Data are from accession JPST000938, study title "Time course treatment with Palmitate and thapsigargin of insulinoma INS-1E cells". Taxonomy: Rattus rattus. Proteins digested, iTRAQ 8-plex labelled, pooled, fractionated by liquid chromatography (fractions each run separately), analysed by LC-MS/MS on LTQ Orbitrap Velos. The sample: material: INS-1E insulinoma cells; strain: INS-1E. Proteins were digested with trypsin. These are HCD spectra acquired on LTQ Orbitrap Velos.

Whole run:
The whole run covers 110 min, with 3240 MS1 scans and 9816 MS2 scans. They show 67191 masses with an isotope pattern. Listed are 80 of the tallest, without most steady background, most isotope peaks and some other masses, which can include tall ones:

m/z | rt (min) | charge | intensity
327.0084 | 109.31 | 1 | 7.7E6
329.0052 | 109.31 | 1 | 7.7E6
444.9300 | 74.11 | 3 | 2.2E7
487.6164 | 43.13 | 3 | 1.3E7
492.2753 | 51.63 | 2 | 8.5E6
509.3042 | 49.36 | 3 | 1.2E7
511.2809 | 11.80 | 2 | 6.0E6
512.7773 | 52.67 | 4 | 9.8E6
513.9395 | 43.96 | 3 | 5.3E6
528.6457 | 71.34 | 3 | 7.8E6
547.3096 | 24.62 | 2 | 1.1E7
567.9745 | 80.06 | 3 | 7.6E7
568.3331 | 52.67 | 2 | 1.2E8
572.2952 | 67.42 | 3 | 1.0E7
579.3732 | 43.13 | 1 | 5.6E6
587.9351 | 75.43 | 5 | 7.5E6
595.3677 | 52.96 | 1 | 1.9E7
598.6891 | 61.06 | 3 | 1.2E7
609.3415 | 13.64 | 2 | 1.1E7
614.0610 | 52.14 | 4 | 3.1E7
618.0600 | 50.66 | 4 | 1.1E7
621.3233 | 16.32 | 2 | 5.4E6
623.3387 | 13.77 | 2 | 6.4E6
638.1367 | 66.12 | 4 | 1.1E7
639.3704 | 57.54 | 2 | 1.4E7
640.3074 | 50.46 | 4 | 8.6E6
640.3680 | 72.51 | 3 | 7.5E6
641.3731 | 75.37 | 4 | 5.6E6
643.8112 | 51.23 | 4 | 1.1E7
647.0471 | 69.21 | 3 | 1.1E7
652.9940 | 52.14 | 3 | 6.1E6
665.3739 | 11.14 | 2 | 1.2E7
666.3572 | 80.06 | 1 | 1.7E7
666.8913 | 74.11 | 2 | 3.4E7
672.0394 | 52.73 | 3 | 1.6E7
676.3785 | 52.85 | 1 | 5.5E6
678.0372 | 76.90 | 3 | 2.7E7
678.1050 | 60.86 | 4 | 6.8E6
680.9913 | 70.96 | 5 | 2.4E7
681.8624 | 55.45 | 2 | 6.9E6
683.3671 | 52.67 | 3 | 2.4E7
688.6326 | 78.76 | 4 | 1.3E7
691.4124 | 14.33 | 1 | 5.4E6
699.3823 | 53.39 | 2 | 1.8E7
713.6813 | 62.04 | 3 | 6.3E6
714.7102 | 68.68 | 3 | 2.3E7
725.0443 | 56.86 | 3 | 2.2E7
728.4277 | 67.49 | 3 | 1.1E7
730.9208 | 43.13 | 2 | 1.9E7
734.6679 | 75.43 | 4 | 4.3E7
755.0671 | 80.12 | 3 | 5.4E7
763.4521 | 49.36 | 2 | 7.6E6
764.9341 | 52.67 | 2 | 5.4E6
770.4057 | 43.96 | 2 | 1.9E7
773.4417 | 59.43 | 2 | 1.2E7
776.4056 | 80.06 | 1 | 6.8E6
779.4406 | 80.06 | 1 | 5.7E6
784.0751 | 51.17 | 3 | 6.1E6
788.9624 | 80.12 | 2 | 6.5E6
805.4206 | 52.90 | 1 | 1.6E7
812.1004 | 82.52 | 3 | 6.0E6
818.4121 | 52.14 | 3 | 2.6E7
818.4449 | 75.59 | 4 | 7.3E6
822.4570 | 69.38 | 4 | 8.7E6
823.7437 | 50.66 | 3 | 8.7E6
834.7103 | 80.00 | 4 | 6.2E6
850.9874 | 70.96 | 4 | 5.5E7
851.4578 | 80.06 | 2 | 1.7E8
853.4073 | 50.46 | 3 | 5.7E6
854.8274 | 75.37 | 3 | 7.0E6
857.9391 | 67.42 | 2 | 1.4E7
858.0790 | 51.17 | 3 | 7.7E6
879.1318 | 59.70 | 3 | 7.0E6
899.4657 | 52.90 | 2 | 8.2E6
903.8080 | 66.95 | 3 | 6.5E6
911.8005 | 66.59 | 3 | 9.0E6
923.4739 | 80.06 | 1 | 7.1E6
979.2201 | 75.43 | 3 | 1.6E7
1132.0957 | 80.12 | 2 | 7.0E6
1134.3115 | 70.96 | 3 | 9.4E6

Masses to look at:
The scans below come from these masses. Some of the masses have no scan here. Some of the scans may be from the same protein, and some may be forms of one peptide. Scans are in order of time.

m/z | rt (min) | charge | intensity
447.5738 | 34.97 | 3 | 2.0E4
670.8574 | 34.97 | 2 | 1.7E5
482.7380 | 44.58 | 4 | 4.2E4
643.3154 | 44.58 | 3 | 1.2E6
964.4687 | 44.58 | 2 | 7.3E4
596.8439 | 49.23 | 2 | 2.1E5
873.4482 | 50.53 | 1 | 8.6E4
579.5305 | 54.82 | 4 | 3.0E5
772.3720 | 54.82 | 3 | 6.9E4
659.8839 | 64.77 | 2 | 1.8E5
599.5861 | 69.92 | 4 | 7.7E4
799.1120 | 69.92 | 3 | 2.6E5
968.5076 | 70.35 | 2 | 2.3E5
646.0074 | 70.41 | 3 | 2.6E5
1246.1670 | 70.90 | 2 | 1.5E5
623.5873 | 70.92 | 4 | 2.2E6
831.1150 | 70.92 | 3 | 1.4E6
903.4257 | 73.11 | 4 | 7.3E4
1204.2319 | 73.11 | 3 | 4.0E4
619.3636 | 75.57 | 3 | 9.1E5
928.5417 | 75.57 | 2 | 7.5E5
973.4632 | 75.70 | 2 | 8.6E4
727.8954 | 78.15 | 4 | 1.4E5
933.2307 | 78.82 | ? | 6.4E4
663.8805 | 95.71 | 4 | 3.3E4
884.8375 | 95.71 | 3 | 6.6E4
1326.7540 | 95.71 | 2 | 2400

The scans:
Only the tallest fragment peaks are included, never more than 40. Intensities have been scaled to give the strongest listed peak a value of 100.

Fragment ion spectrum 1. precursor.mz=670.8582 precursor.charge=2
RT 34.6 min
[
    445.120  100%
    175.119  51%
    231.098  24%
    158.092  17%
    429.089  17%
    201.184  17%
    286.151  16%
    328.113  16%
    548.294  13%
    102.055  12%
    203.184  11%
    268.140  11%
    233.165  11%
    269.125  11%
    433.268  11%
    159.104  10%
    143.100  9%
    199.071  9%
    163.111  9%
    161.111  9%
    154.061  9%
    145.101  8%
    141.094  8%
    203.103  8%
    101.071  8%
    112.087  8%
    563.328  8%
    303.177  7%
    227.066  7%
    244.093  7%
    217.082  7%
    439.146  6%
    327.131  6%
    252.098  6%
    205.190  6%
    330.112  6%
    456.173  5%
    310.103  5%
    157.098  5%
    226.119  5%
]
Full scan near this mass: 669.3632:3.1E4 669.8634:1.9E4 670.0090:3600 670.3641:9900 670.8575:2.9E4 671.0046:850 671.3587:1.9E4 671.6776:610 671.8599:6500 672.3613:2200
Labelled peaks: [(175.119, "y1"), (303.177, "y2"), (563.328, "y4"), (433.268, "b1"), (548.294, "b2"), (158.092, "y1-NH3"), (286.151, "y2-NH3"), (101.071, "Q immonium"), (102.055, "E immonium"), (112.087, "R-NH3 immonium")]
Interpretation: [iTRAQ8plex]-QDTEFIQR
Posterior probability: 50%
Lower-ranked matches: [iTRAQ8plex]-QDTEFLQR (confidence 50%)
The sequence fits with Ile and with Leu.
Protein: PNMA family member 2 (Pnma2, D4A068, Rattus norvegicus)

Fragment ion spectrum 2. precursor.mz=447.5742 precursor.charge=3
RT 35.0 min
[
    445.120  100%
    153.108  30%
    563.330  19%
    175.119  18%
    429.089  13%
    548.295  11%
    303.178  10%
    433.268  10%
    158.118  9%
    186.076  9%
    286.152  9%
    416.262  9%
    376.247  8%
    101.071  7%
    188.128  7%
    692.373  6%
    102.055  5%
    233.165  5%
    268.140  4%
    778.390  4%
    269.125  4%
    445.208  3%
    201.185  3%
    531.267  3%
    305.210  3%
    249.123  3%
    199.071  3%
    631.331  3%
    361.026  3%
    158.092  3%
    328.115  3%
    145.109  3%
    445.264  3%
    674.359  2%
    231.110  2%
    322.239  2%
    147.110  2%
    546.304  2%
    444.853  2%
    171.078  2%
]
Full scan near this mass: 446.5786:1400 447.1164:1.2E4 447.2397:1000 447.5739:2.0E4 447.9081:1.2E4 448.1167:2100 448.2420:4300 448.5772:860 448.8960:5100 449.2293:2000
Labelled peaks: [(175.119, "y1"), (303.178, "y2"), (416.262, "y3"), (563.330, "y4"), (692.373, "y5"), (433.268, "b1"), (548.295, "b2"), (778.390, "b4"), (158.092, "y1-NH3"), (286.152, "y2-NH3"), (546.304, "y4-NH3"), (674.359, "y5-H2O"), (531.267, "b2-NH3"), (631.331, "b3-H2O"), (101.071, "Q immonium"), (102.055, "E immonium"), (305.210, "whole tag")]
Interpretation: [iTRAQ8plex]-QDTEFIQR
Posterior probability: 50%
Lower-ranked matches: [iTRAQ8plex]-QDTEFLQR (confidence 50%)
The sequence fits with Ile and with Leu.
Protein: PNMA family member 2 (Pnma2, D4A068, Rattus norvegicus)

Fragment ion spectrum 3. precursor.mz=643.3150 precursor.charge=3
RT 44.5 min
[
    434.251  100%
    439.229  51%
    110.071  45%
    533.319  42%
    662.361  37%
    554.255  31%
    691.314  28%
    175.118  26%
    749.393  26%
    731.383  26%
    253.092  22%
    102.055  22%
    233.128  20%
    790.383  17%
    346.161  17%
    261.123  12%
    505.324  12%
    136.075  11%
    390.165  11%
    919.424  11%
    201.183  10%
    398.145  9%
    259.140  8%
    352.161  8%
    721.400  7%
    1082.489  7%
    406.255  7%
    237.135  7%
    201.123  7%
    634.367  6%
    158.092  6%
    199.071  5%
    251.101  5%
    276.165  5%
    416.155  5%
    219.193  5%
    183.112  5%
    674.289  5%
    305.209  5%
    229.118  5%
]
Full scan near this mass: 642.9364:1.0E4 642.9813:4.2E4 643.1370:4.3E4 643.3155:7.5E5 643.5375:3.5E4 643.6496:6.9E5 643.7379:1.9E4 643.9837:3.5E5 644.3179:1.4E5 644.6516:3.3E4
Labelled peaks: [(175.118, "y1"), (276.165, "y2"), (439.229, "y3"), (554.255, "y4"), (691.314, "y5"), (346.161, "y5(2+)"), (790.383, "y6"), (919.424, "y7"), (1082.489, "y8"), (434.251, "b1"), (533.319, "b2"), (662.361, "b3"), (749.393, "b4"), (158.092, "y1-NH3"), (259.140, "y2-NH3"), (674.289, "y5-NH3"), (731.383, "b4-H2O"), (406.255, "a1"), (505.324, "a2"), (634.367, "a3"), (721.400, "a4"), (201.123, "internal VE-CO"), (229.118, "internal VE"), (233.128, "internal PY-CO"), (237.135, "internal VH"), (253.092, "internal HD"), (261.123, "internal PY"), (352.161, "internal VHD"), (390.165, "internal PYE"), (416.155, "internal HDY"), (102.055, "E immonium"), (110.071, "H immonium"), (136.075, "Y immonium"), (305.209, "whole tag")]
Interpretation: [iTRAQ8plex]-EVESPYEVHDYTR
Posterior probability: 99%
Protein: GRB10 interacting GYF protein 2 (Gigyf2, A0A096MKC0, Rattus norvegicus)

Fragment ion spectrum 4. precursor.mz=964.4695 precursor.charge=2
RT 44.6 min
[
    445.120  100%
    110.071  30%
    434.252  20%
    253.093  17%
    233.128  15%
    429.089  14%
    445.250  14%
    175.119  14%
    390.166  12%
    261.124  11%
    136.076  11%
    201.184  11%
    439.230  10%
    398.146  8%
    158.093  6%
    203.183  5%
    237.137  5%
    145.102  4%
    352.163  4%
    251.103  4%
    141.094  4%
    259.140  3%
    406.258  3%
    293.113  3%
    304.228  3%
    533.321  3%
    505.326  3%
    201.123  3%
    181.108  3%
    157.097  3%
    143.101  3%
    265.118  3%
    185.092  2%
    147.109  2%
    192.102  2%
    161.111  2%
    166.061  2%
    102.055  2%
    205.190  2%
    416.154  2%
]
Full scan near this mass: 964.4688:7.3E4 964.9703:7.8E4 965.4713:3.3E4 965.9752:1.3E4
Same neutral mass as scan 3, at another charge and at about the same time. Recurring here: that scan's b1, b2, y1 and y3.
Labelled peaks: [(175.119, "y1"), (439.230, "y3"), (434.252, "b1"), (533.321, "b2"), (158.093, "y1-NH3"), (259.140, "y2-NH3"), (406.258, "a1"), (505.326, "a2"), (352.163, "internal VHD"), (390.166, "internal PYE"), (416.154, "internal HDY"), (102.055, "E immonium"), (110.071, "H immonium"), (136.076, "Y immonium")]
Interpretation: [iTRAQ8plex]-EVESPYEVHDYTR
Posterior probability: 90%
Protein: GRB10 interacting GYF protein 2 (Gigyf2, A0A096MKC0, Rattus norvegicus)

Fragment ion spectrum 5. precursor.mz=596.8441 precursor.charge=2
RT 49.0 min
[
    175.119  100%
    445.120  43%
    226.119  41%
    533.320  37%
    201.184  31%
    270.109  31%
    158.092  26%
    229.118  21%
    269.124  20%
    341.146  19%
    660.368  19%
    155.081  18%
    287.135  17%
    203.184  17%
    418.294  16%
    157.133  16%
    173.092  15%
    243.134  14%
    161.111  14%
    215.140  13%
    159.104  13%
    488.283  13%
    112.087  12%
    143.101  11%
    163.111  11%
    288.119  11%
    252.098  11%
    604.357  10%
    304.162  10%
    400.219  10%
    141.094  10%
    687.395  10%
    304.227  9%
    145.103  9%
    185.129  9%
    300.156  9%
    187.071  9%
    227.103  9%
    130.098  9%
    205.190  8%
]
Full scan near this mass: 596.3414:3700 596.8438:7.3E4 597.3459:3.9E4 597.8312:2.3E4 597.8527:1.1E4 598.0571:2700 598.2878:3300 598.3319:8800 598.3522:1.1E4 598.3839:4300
Labelled peaks: [(175.119, "y1"), (304.162, "y2"), (488.283, "y4"), (660.368, "y6"), (418.294, "b1"), (533.320, "b2"), (604.357, "b3"), (158.092, "y1-NH3"), (287.135, "y2-NH3"), (400.219, "y3-NH3"), (687.395, "b4-H2O"), (270.109, "internal DAT-H2O"), (288.119, "internal DAT"), (112.087, "R-NH3 immonium")]
Interpretation: [iTRAQ8plex]-LDATALER
Posterior probability: 99%
Protein: Rho guanine nucleotide exchange factor 11 (Arhgef11, F1LQS9, Rattus norvegicus)

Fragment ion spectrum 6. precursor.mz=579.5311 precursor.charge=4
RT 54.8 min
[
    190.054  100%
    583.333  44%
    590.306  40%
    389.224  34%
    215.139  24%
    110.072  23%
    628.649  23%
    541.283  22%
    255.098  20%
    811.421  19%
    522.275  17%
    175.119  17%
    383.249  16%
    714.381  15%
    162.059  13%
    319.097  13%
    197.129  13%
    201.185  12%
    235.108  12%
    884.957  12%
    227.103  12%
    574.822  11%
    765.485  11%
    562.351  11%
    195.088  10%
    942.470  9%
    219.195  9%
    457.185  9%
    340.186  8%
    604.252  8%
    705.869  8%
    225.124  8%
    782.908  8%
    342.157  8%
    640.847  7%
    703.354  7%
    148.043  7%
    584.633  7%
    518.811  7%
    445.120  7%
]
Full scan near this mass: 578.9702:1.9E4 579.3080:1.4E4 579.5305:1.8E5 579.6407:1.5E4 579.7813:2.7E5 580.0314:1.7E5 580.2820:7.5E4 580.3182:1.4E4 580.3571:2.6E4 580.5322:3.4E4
Labelled peaks: [(175.119, "y1"), (765.485, "y4"), (383.249, "y4(2+)"), (518.811, "y6(2+)"), (583.333, "y7(2+)"), (389.224, "y7(3+)"), (640.847, "y8(2+)"), (714.381, "y9(2+)"), (782.908, "y10(2+)"), (522.275, "y10(3+)"), (811.421, "y11(2+)"), (541.283, "y11(3+)"), (884.957, "y12(2+)"), (590.306, "y12(3+)"), (942.470, "y13(2+)"), (628.649, "y13(3+)"), (190.054, "b1"), (319.097, "b2"), (574.822, "y7-NH3(2+)"), (705.869, "y9-NH3(2+)"), (255.098, "b2-CH4SO"), (162.059, "a1"), (195.088, "internal GH"), (342.157, "internal FGH"), (457.185, "internal DFGH"), (110.072, "H immonium")]
Interpretation: [Acetyl]-M[Oxidation]ELDFGHFDERDK[iTRAQ8plex]ASR
Posterior probability: 99%
Protein: Neuronal migration protein doublecortin (Dcx, Q9ESI7, Rattus norvegicus)

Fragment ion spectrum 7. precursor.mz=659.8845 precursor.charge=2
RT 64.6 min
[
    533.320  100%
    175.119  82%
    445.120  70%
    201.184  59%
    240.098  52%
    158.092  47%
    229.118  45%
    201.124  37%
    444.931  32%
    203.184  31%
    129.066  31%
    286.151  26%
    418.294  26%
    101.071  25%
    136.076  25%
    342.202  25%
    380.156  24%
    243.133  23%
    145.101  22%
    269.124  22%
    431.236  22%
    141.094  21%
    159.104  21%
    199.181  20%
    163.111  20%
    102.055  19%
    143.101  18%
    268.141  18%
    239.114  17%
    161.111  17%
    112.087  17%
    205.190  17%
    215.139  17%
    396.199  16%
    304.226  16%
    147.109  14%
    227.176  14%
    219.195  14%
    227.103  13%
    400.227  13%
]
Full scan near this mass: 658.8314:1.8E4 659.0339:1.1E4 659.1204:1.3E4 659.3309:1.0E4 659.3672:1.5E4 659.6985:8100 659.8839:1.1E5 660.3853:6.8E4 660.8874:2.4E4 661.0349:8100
Labelled peaks: [(175.119, "y1"), (431.236, "y3"), (418.294, "b1"), (533.320, "b2"), (158.092, "y1-NH3"), (286.151, "y2-NH3"), (342.202, "internal DIL"), (101.071, "Q immonium"), (102.055, "E immonium"), (112.087, "R-NH3 immonium")]
Interpretation: [iTRAQ8plex]-LDILEQQR
Posterior probability: 99%
Protein: Rab effector Noc2 (Rph3al, O54880, Rattus norvegicus)

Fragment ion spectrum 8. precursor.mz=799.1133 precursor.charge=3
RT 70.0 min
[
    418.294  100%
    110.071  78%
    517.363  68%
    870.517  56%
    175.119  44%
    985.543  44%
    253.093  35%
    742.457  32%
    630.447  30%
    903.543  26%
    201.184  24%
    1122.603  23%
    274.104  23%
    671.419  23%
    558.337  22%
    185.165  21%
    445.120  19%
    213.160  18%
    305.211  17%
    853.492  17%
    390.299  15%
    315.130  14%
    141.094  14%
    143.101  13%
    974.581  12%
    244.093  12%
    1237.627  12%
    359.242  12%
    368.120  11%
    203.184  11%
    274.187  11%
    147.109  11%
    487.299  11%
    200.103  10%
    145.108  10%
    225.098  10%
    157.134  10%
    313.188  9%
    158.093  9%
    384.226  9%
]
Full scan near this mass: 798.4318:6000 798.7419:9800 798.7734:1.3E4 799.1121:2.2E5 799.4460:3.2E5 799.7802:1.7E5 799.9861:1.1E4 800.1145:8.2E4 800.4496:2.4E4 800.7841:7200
Labelled peaks: [(175.119, "y1"), (359.242, "y3"), (487.299, "y4"), (558.337, "y5"), (671.419, "y6"), (742.457, "y7"), (870.517, "y8"), (985.543, "y9"), (1122.603, "y10"), (1237.627, "y11"), (418.294, "b1"), (517.363, "b2"), (630.447, "b3"), (903.543, "b6"), (974.581, "b7"), (158.093, "y1-NH3"), (853.492, "y8-NH3"), (390.299, "a1"), (185.165, "internal VI-CO"), (200.103, "internal QA"), (213.160, "internal VI"), (225.098, "internal DH-CO"), (244.093, "internal DQ"), (253.093, "internal DH"), (274.104, "internal TGD"), (313.188, "internal QAL"), (315.130, "internal DQA"), (368.120, "internal DHD"), (384.226, "internal QALA"), (110.071, "H immonium"), (305.211, "whole tag")]
Interpretation: [iTRAQ8plex]-IVITGDAALDHDQALAQAIR
Posterior probability: 99%
Protein: Erythrocyte membrane protein band 4.1-like 2 (Epb41l2, A0A0G2K162, Rattus norvegicus)

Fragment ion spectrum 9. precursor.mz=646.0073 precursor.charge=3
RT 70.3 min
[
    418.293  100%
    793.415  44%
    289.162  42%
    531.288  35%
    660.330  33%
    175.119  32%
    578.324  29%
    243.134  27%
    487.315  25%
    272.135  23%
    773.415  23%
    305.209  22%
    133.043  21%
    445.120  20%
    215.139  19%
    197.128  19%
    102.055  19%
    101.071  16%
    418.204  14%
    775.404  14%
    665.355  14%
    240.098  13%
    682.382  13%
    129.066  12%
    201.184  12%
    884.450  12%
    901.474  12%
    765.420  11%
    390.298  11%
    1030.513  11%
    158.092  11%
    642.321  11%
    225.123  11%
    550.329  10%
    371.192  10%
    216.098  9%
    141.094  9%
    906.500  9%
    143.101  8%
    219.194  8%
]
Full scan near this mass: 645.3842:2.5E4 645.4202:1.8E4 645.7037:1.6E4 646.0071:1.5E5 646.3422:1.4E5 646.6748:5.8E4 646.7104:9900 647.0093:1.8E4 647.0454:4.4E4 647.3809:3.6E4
Labelled peaks: [(175.119, "y1"), (289.162, "y2"), (418.204, "y3"), (531.288, "y4"), (660.330, "y5"), (773.415, "y6"), (901.474, "y7"), (1030.513, "y8"), (418.293, "b1"), (578.324, "b2"), (665.355, "b3"), (793.415, "b4"), (906.500, "b5"), (158.092, "y1-NH3"), (272.135, "y2-NH3"), (642.321, "y5-H2O"), (884.450, "y7-NH3"), (775.404, "b4-H2O"), (390.298, "a1"), (550.329, "a2"), (765.420, "a4"), (215.139, "internal LE-CO"), (216.098, "internal SQ"), (225.123, "internal LE-H2O"), (243.134, "internal LE"), (371.192, "internal QLE"), (101.071, "Q immonium"), (102.055, "E immonium"), (133.043, "C(cam) immonium"), (305.209, "whole tag")]
Interpretation: [iTRAQ8plex]-LC[Carbamidomethyl]SQLEQLELENR
Posterior probability: 99%
Protein: GRIP1-associated protein 1 (Gripap1, Q9JHZ4, Rattus norvegicus)

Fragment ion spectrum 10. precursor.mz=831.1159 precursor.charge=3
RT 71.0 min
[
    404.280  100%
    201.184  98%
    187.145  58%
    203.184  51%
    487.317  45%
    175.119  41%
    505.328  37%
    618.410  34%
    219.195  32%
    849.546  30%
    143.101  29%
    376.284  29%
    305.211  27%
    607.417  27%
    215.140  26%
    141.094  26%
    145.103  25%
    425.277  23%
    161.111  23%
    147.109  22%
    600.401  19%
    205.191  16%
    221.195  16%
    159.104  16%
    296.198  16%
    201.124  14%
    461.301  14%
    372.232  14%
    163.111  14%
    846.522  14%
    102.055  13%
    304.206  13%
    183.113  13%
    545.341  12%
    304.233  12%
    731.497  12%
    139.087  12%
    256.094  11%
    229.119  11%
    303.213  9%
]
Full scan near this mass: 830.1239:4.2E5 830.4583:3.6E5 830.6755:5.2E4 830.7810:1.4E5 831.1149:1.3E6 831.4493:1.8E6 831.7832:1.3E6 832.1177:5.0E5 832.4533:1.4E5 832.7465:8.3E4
Labelled peaks: [(175.119, "y1"), (607.417, "y2"), (849.546, "y4"), (425.277, "y4(2+)"), (404.280, "b1"), (505.328, "b2"), (618.410, "b3"), (731.497, "b4"), (846.522, "b5"), (487.317, "b2-H2O"), (600.401, "b3-H2O"), (376.284, "a1"), (187.145, "internal TL-CO"), (201.124, "internal LD-CO"), (215.140, "internal TL"), (229.119, "internal LD"), (102.055, "E immonium"), (305.211, "whole tag")]
Interpretation: [iTRAQ8plex]-VTLLDGTEFSC[Carbamidomethyl]DLEK[iTRAQ8plex]R
Posterior probability: 99%
Protein: Erythrocyte membrane protein band 4.1-like 2 (Epb41l2, A0A0G2K162, Rattus norvegicus)

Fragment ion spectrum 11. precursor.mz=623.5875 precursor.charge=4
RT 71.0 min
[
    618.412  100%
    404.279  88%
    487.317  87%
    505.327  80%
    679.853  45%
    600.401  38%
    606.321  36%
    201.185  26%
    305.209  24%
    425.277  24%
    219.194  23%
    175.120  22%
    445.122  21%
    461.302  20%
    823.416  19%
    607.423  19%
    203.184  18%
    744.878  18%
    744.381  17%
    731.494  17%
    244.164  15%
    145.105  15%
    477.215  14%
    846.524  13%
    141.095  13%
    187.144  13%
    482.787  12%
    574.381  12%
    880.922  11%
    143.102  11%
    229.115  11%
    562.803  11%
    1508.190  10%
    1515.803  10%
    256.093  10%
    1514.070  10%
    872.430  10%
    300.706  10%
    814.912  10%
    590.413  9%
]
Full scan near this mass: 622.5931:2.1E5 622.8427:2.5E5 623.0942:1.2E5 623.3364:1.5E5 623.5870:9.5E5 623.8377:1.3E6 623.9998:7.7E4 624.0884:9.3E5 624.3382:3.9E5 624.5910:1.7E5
Same neutral mass as scan 10, in a different charge state and at about the same time. Recurring here: scan 10's b1, b2, b3, b4, b5, y1, y2 and y4(2+).
Labelled peaks: [(175.120, "y1"), (607.423, "y2"), (425.277, "y4(2+)"), (482.787, "y5(2+)"), (562.803, "y6(2+)"), (606.321, "y7(2+)"), (679.853, "y8(2+)"), (744.381, "y9(2+)"), (823.416, "y11(2+)"), (880.922, "y12(2+)"), (404.279, "b1"), (505.327, "b2"), (618.412, "b3"), (731.494, "b4"), (846.524, "b5"), (487.317, "b2-H2O"), (600.401, "b3-H2O"), (590.413, "a3"), (229.115, "internal LD"), (305.209, "whole tag"), (744.878, "y9(2+)+i")]
Interpretation: [iTRAQ8plex]-VTLLDGTEFSC[Carbamidomethyl]DLEK[iTRAQ8plex]R
Posterior probability: 99%
Protein: Erythrocyte membrane protein band 4.1-like 2 (Epb41l2, A0A0G2K162, Rattus norvegicus)

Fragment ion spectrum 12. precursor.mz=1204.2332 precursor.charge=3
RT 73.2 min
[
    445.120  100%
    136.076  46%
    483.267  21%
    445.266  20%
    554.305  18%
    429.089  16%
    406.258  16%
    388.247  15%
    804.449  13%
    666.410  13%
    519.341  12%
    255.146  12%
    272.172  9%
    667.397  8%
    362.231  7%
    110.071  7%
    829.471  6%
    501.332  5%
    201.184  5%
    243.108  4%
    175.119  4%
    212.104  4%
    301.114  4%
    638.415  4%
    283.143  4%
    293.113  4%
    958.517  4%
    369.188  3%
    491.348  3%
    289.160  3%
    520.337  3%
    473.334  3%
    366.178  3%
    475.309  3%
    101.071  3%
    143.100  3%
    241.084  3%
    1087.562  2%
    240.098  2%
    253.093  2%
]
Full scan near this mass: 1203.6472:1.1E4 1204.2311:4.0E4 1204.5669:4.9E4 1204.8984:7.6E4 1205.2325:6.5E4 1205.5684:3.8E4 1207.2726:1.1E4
Labelled peaks: [(175.119, "y1"), (272.172, "y2"), (483.267, "y4"), (554.305, "y5"), (667.397, "y6"), (804.449, "y7"), (406.258, "b1"), (519.341, "b2"), (666.410, "b3"), (829.471, "b4"), (958.517, "b5"), (1087.562, "b6"), (255.146, "y2-NH3"), (369.188, "y3-NH3"), (501.332, "b2-H2O"), (491.348, "a2"), (638.415, "a3"), (212.104, "internal PN"), (243.108, "internal NQ"), (253.093, "internal DH"), (283.143, "internal APN"), (293.113, "internal YE"), (301.114, "internal QGD"), (366.178, "internal LDH"), (101.071, "Q immonium"), (110.071, "H immonium"), (136.076, "Y immonium"), (520.337, "b2+i")]
Interpretation: [iTRAQ8plex]-TIFYEEQGDYYNQYTQAC[Carbamidomethyl]LDHLAPNPR
Posterior probability: 90%
Protein: IQ motif containing GTPase activating protein 3 (Iqgap3, D3ZCS4, Rattus norvegicus)

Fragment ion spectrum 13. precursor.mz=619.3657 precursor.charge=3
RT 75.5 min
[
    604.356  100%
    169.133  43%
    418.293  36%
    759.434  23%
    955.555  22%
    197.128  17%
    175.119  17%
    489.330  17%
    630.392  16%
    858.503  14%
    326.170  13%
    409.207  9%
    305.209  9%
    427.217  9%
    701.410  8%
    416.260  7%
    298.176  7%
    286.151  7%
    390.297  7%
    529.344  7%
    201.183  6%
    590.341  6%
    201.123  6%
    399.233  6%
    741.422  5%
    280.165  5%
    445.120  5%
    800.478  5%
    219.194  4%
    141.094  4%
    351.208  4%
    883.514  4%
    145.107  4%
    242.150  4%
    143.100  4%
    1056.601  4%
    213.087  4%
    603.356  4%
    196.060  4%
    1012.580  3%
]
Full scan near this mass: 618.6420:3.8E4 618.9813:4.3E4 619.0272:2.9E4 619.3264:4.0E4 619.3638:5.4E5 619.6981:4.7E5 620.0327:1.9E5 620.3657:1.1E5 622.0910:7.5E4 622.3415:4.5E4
Labelled peaks: [(175.119, "y1"), (416.260, "y3"), (529.344, "y4"), (630.392, "y5"), (759.434, "y6"), (858.503, "y7"), (955.555, "y8"), (1056.601, "y9"), (418.293, "b1"), (489.330, "b2"), (604.356, "b3"), (701.410, "b4"), (800.478, "b5"), (286.151, "y2-NH3"), (399.233, "y3-NH3"), (741.422, "y6-H2O"), (883.514, "b6-H2O"), (390.297, "a1"), (169.133, "internal PV-CO"), (197.128, "internal PV"), (201.123, "internal VT"), (213.087, "internal DP"), (242.150, "internal LQ"), (280.165, "internal PVT-H2O"), (298.176, "internal PVT"), (326.170, "internal PVE"), (427.217, "internal TPVE"), (305.209, "whole tag")]
Interpretation: [iTRAQ8plex]-LADPVTPVETILQR
Posterior probability: 99%
Protein: G protein nucleolar 3 like (Gnl3l, D3ZMZ9, Rattus norvegicus)

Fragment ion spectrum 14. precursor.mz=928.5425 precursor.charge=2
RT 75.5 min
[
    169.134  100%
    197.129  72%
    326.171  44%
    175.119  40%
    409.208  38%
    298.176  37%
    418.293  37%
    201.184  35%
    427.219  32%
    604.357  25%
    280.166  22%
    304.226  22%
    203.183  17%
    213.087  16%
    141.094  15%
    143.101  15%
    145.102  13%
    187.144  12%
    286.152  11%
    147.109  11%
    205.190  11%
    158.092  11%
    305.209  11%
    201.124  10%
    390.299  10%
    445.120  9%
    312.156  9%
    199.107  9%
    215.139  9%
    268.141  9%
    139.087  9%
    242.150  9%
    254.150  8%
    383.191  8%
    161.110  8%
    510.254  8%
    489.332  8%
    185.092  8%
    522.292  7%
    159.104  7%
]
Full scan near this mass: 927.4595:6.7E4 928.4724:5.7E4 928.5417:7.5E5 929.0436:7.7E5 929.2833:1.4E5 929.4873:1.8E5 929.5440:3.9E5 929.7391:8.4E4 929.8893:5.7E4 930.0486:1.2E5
The same neutral mass as scan 13, at another charge and at about the same time. Shared peaks include that scan's b1, b2, b3 and y1.
Labelled peaks: [(175.119, "y1"), (418.293, "b1"), (489.332, "b2"), (604.357, "b3"), (158.092, "y1-NH3"), (286.152, "y2-NH3"), (390.299, "a1"), (305.209, "whole tag")]
Interpretation: [iTRAQ8plex]-LADPVTPVETILQR
Posterior probability: 90%
Protein: G protein nucleolar 3 like (Gnl3l, D3ZMZ9, Rattus norvegicus)

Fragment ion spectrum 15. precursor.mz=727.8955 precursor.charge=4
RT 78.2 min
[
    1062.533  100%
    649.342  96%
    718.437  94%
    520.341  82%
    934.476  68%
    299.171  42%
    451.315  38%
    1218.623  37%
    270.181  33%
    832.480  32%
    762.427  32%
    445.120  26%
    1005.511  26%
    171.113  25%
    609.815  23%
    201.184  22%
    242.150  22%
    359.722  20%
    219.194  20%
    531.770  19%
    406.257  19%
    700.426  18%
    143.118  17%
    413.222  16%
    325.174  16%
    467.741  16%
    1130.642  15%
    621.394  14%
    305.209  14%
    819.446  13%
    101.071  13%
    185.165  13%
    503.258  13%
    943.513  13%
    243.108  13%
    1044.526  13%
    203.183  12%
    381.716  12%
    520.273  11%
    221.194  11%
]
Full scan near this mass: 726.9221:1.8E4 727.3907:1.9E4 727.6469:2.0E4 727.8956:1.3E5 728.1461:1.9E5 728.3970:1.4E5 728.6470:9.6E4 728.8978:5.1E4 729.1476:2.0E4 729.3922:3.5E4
Labelled peaks: [(451.315, "y1"), (413.222, "y4(2+)"), (406.257, "b1"), (649.342, "b3"), (762.427, "b4"), (819.446, "b5"), (934.476, "b6"), (1005.511, "b7"), (1062.533, "b8"), (1218.623, "b10"), (943.513, "y15-H2O(2+)"), (1044.526, "b8-H2O"), (143.118, "internal LG-CO"), (171.113, "internal LG"), (242.150, "internal LQ"), (243.108, "internal QN"), (270.181, "internal VGL"), (299.171, "internal LQG"), (101.071, "Q immonium"), (305.209, "whole tag")]
Interpretation: [iTRAQ8plex]-TNELGDAGVGLVLQGLQNP[Oxidation]TC[Carbamidomethyl]K[iTRAQ8plex]
Posterior probability: 40%
Protein: Ribonuclease inhibitor (Rnh1, P29315, Rattus norvegicus), if the peptide is right

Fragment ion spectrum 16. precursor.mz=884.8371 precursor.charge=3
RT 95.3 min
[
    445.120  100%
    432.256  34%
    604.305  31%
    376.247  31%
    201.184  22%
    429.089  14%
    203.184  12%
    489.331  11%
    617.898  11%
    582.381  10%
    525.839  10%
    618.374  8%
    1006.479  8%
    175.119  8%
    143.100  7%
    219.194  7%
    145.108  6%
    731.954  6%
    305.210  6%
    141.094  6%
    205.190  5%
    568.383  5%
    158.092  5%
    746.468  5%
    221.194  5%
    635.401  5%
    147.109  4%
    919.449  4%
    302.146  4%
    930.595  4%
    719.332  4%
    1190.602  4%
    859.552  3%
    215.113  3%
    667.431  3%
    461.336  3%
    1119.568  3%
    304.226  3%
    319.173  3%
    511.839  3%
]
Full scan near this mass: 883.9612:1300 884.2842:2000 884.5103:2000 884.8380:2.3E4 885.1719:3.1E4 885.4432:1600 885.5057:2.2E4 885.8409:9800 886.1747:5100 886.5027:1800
Labelled peaks: [(175.119, "y1"), (319.173, "y3"), (432.256, "y4"), (604.305, "y6"), (719.332, "y7"), (919.449, "y9"), (1006.479, "y10"), (1119.568, "y11"), (1190.602, "y12"), (376.247, "b1"), (489.331, "b2"), (618.374, "b3"), (525.839, "b4(2+)"), (582.381, "b5(2+)"), (617.898, "b6(2+)"), (667.431, "b7(2+)"), (731.954, "b8(2+)"), (158.092, "y1-NH3"), (215.113, "y2-NH3"), (302.146, "y3-NH3"), (461.336, "a2"), (746.468, "internal EK[iTRAQ8plex]LA"), (305.210, "whole tag")]
Interpretation: [iTRAQ8plex]-AIEK[iTRAQ8plex]LAVEALSSLDGDLSGR
Posterior probability: 99%
Protein: Creatine kinase B-type (Ckb, P07335, Rattus norvegicus)

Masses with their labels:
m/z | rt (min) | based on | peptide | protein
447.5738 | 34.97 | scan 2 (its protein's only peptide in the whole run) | [iTRAQ8plex]-QDTEFIQR (I or L uncertain) | Pnma2 (rests on one peptide)
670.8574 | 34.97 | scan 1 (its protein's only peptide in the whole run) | [iTRAQ8plex]-QDTEFIQR (I or L uncertain) | Pnma2 (rests on one peptide)
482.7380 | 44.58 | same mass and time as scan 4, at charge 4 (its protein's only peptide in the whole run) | [iTRAQ8plex]-EVESPYEVHDYTR | Gigyf2 (rests on one peptide)
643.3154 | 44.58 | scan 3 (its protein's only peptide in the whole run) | [iTRAQ8plex]-EVESPYEVHDYTR | Gigyf2 (rests on one peptide)
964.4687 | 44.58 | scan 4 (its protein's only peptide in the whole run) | [iTRAQ8plex]-EVESPYEVHDYTR | Gigyf2 (rests on one peptide)
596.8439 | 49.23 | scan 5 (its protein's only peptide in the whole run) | [iTRAQ8plex]-LDATALER | Arhgef11 (rests on one peptide)
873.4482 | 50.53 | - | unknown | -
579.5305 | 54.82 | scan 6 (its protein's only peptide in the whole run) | [Acetyl]-M[Oxidation]ELDFGHFDERDK[iTRAQ8plex]ASR | Dcx (rests on one peptide)
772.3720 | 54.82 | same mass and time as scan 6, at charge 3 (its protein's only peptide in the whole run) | [Acetyl]-M[Oxidation]ELDFGHFDERDK[iTRAQ8plex]ASR | Dcx (rests on one peptide)
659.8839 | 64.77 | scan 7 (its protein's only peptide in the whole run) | [iTRAQ8plex]-LDILEQQR | Rph3al (rests on one peptide)
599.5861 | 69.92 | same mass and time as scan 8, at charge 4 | [iTRAQ8plex]-IVITGDAALDHDQALAQAIR | Epb41l2
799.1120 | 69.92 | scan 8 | [iTRAQ8plex]-IVITGDAALDHDQALAQAIR | Epb41l2
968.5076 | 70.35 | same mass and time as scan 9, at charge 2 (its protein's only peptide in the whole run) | [iTRAQ8plex]-LC[Carbamidomethyl]SQLEQLELENR | Gripap1 (rests on one peptide)
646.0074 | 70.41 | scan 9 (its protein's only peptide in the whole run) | [iTRAQ8plex]-LC[Carbamidomethyl]SQLEQLELENR | Gripap1 (rests on one peptide)
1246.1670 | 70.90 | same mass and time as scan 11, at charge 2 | [iTRAQ8plex]-VTLLDGTEFSC[Carbamidomethyl]DLEK[iTRAQ8plex]R | Epb41l2
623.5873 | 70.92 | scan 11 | [iTRAQ8plex]-VTLLDGTEFSC[Carbamidomethyl]DLEK[iTRAQ8plex]R | Epb41l2
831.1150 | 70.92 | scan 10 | [iTRAQ8plex]-VTLLDGTEFSC[Carbamidomethyl]DLEK[iTRAQ8plex]R | Epb41l2
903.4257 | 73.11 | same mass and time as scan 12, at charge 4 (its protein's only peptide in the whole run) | [iTRAQ8plex]-TIFYEEQGDYYNQYTQAC[Carbamidomethyl]LDHLAPNPR | Iqgap3 (rests on one peptide)
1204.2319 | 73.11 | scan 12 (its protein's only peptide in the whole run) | [iTRAQ8plex]-TIFYEEQGDYYNQYTQAC[Carbamidomethyl]LDHLAPNPR | Iqgap3 (rests on one peptide)
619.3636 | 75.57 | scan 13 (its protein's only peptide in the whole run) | [iTRAQ8plex]-LADPVTPVETILQR | Gnl3l (rests on one peptide)
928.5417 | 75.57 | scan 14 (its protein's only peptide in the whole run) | [iTRAQ8plex]-LADPVTPVETILQR | Gnl3l (rests on one peptide)
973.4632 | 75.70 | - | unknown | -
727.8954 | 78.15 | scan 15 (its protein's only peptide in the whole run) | [iTRAQ8plex]-TNELGDAGVGLVLQGLQNP[Oxidation]TC[Carbamidomethyl]K[iTRAQ8plex] (only a guess) | Rnh1, if the peptide is right (rests on one peptide)
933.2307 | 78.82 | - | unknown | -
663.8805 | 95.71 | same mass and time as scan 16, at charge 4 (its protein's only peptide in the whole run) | [iTRAQ8plex]-AIEK[iTRAQ8plex]LAVEALSSLDGDLSGR | Ckb (rests on one peptide)
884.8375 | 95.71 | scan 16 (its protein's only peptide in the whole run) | [iTRAQ8plex]-AIEK[iTRAQ8plex]LAVEALSSLDGDLSGR | Ckb (rests on one peptide)
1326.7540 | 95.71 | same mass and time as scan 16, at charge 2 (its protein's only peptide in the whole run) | [iTRAQ8plex]-AIEK[iTRAQ8plex]LAVEALSSLDGDLSGR | Ckb (rests on one peptide)

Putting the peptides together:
- Scans 8, 10 and 11: 2 peptides of Erythrocyte membrane protein band 4.1-like 2 (Epb41l2, A0A0G2K162, Rattus norvegicus). These scans cover residues 217-232 and 1001-1020 of its 1048 residues.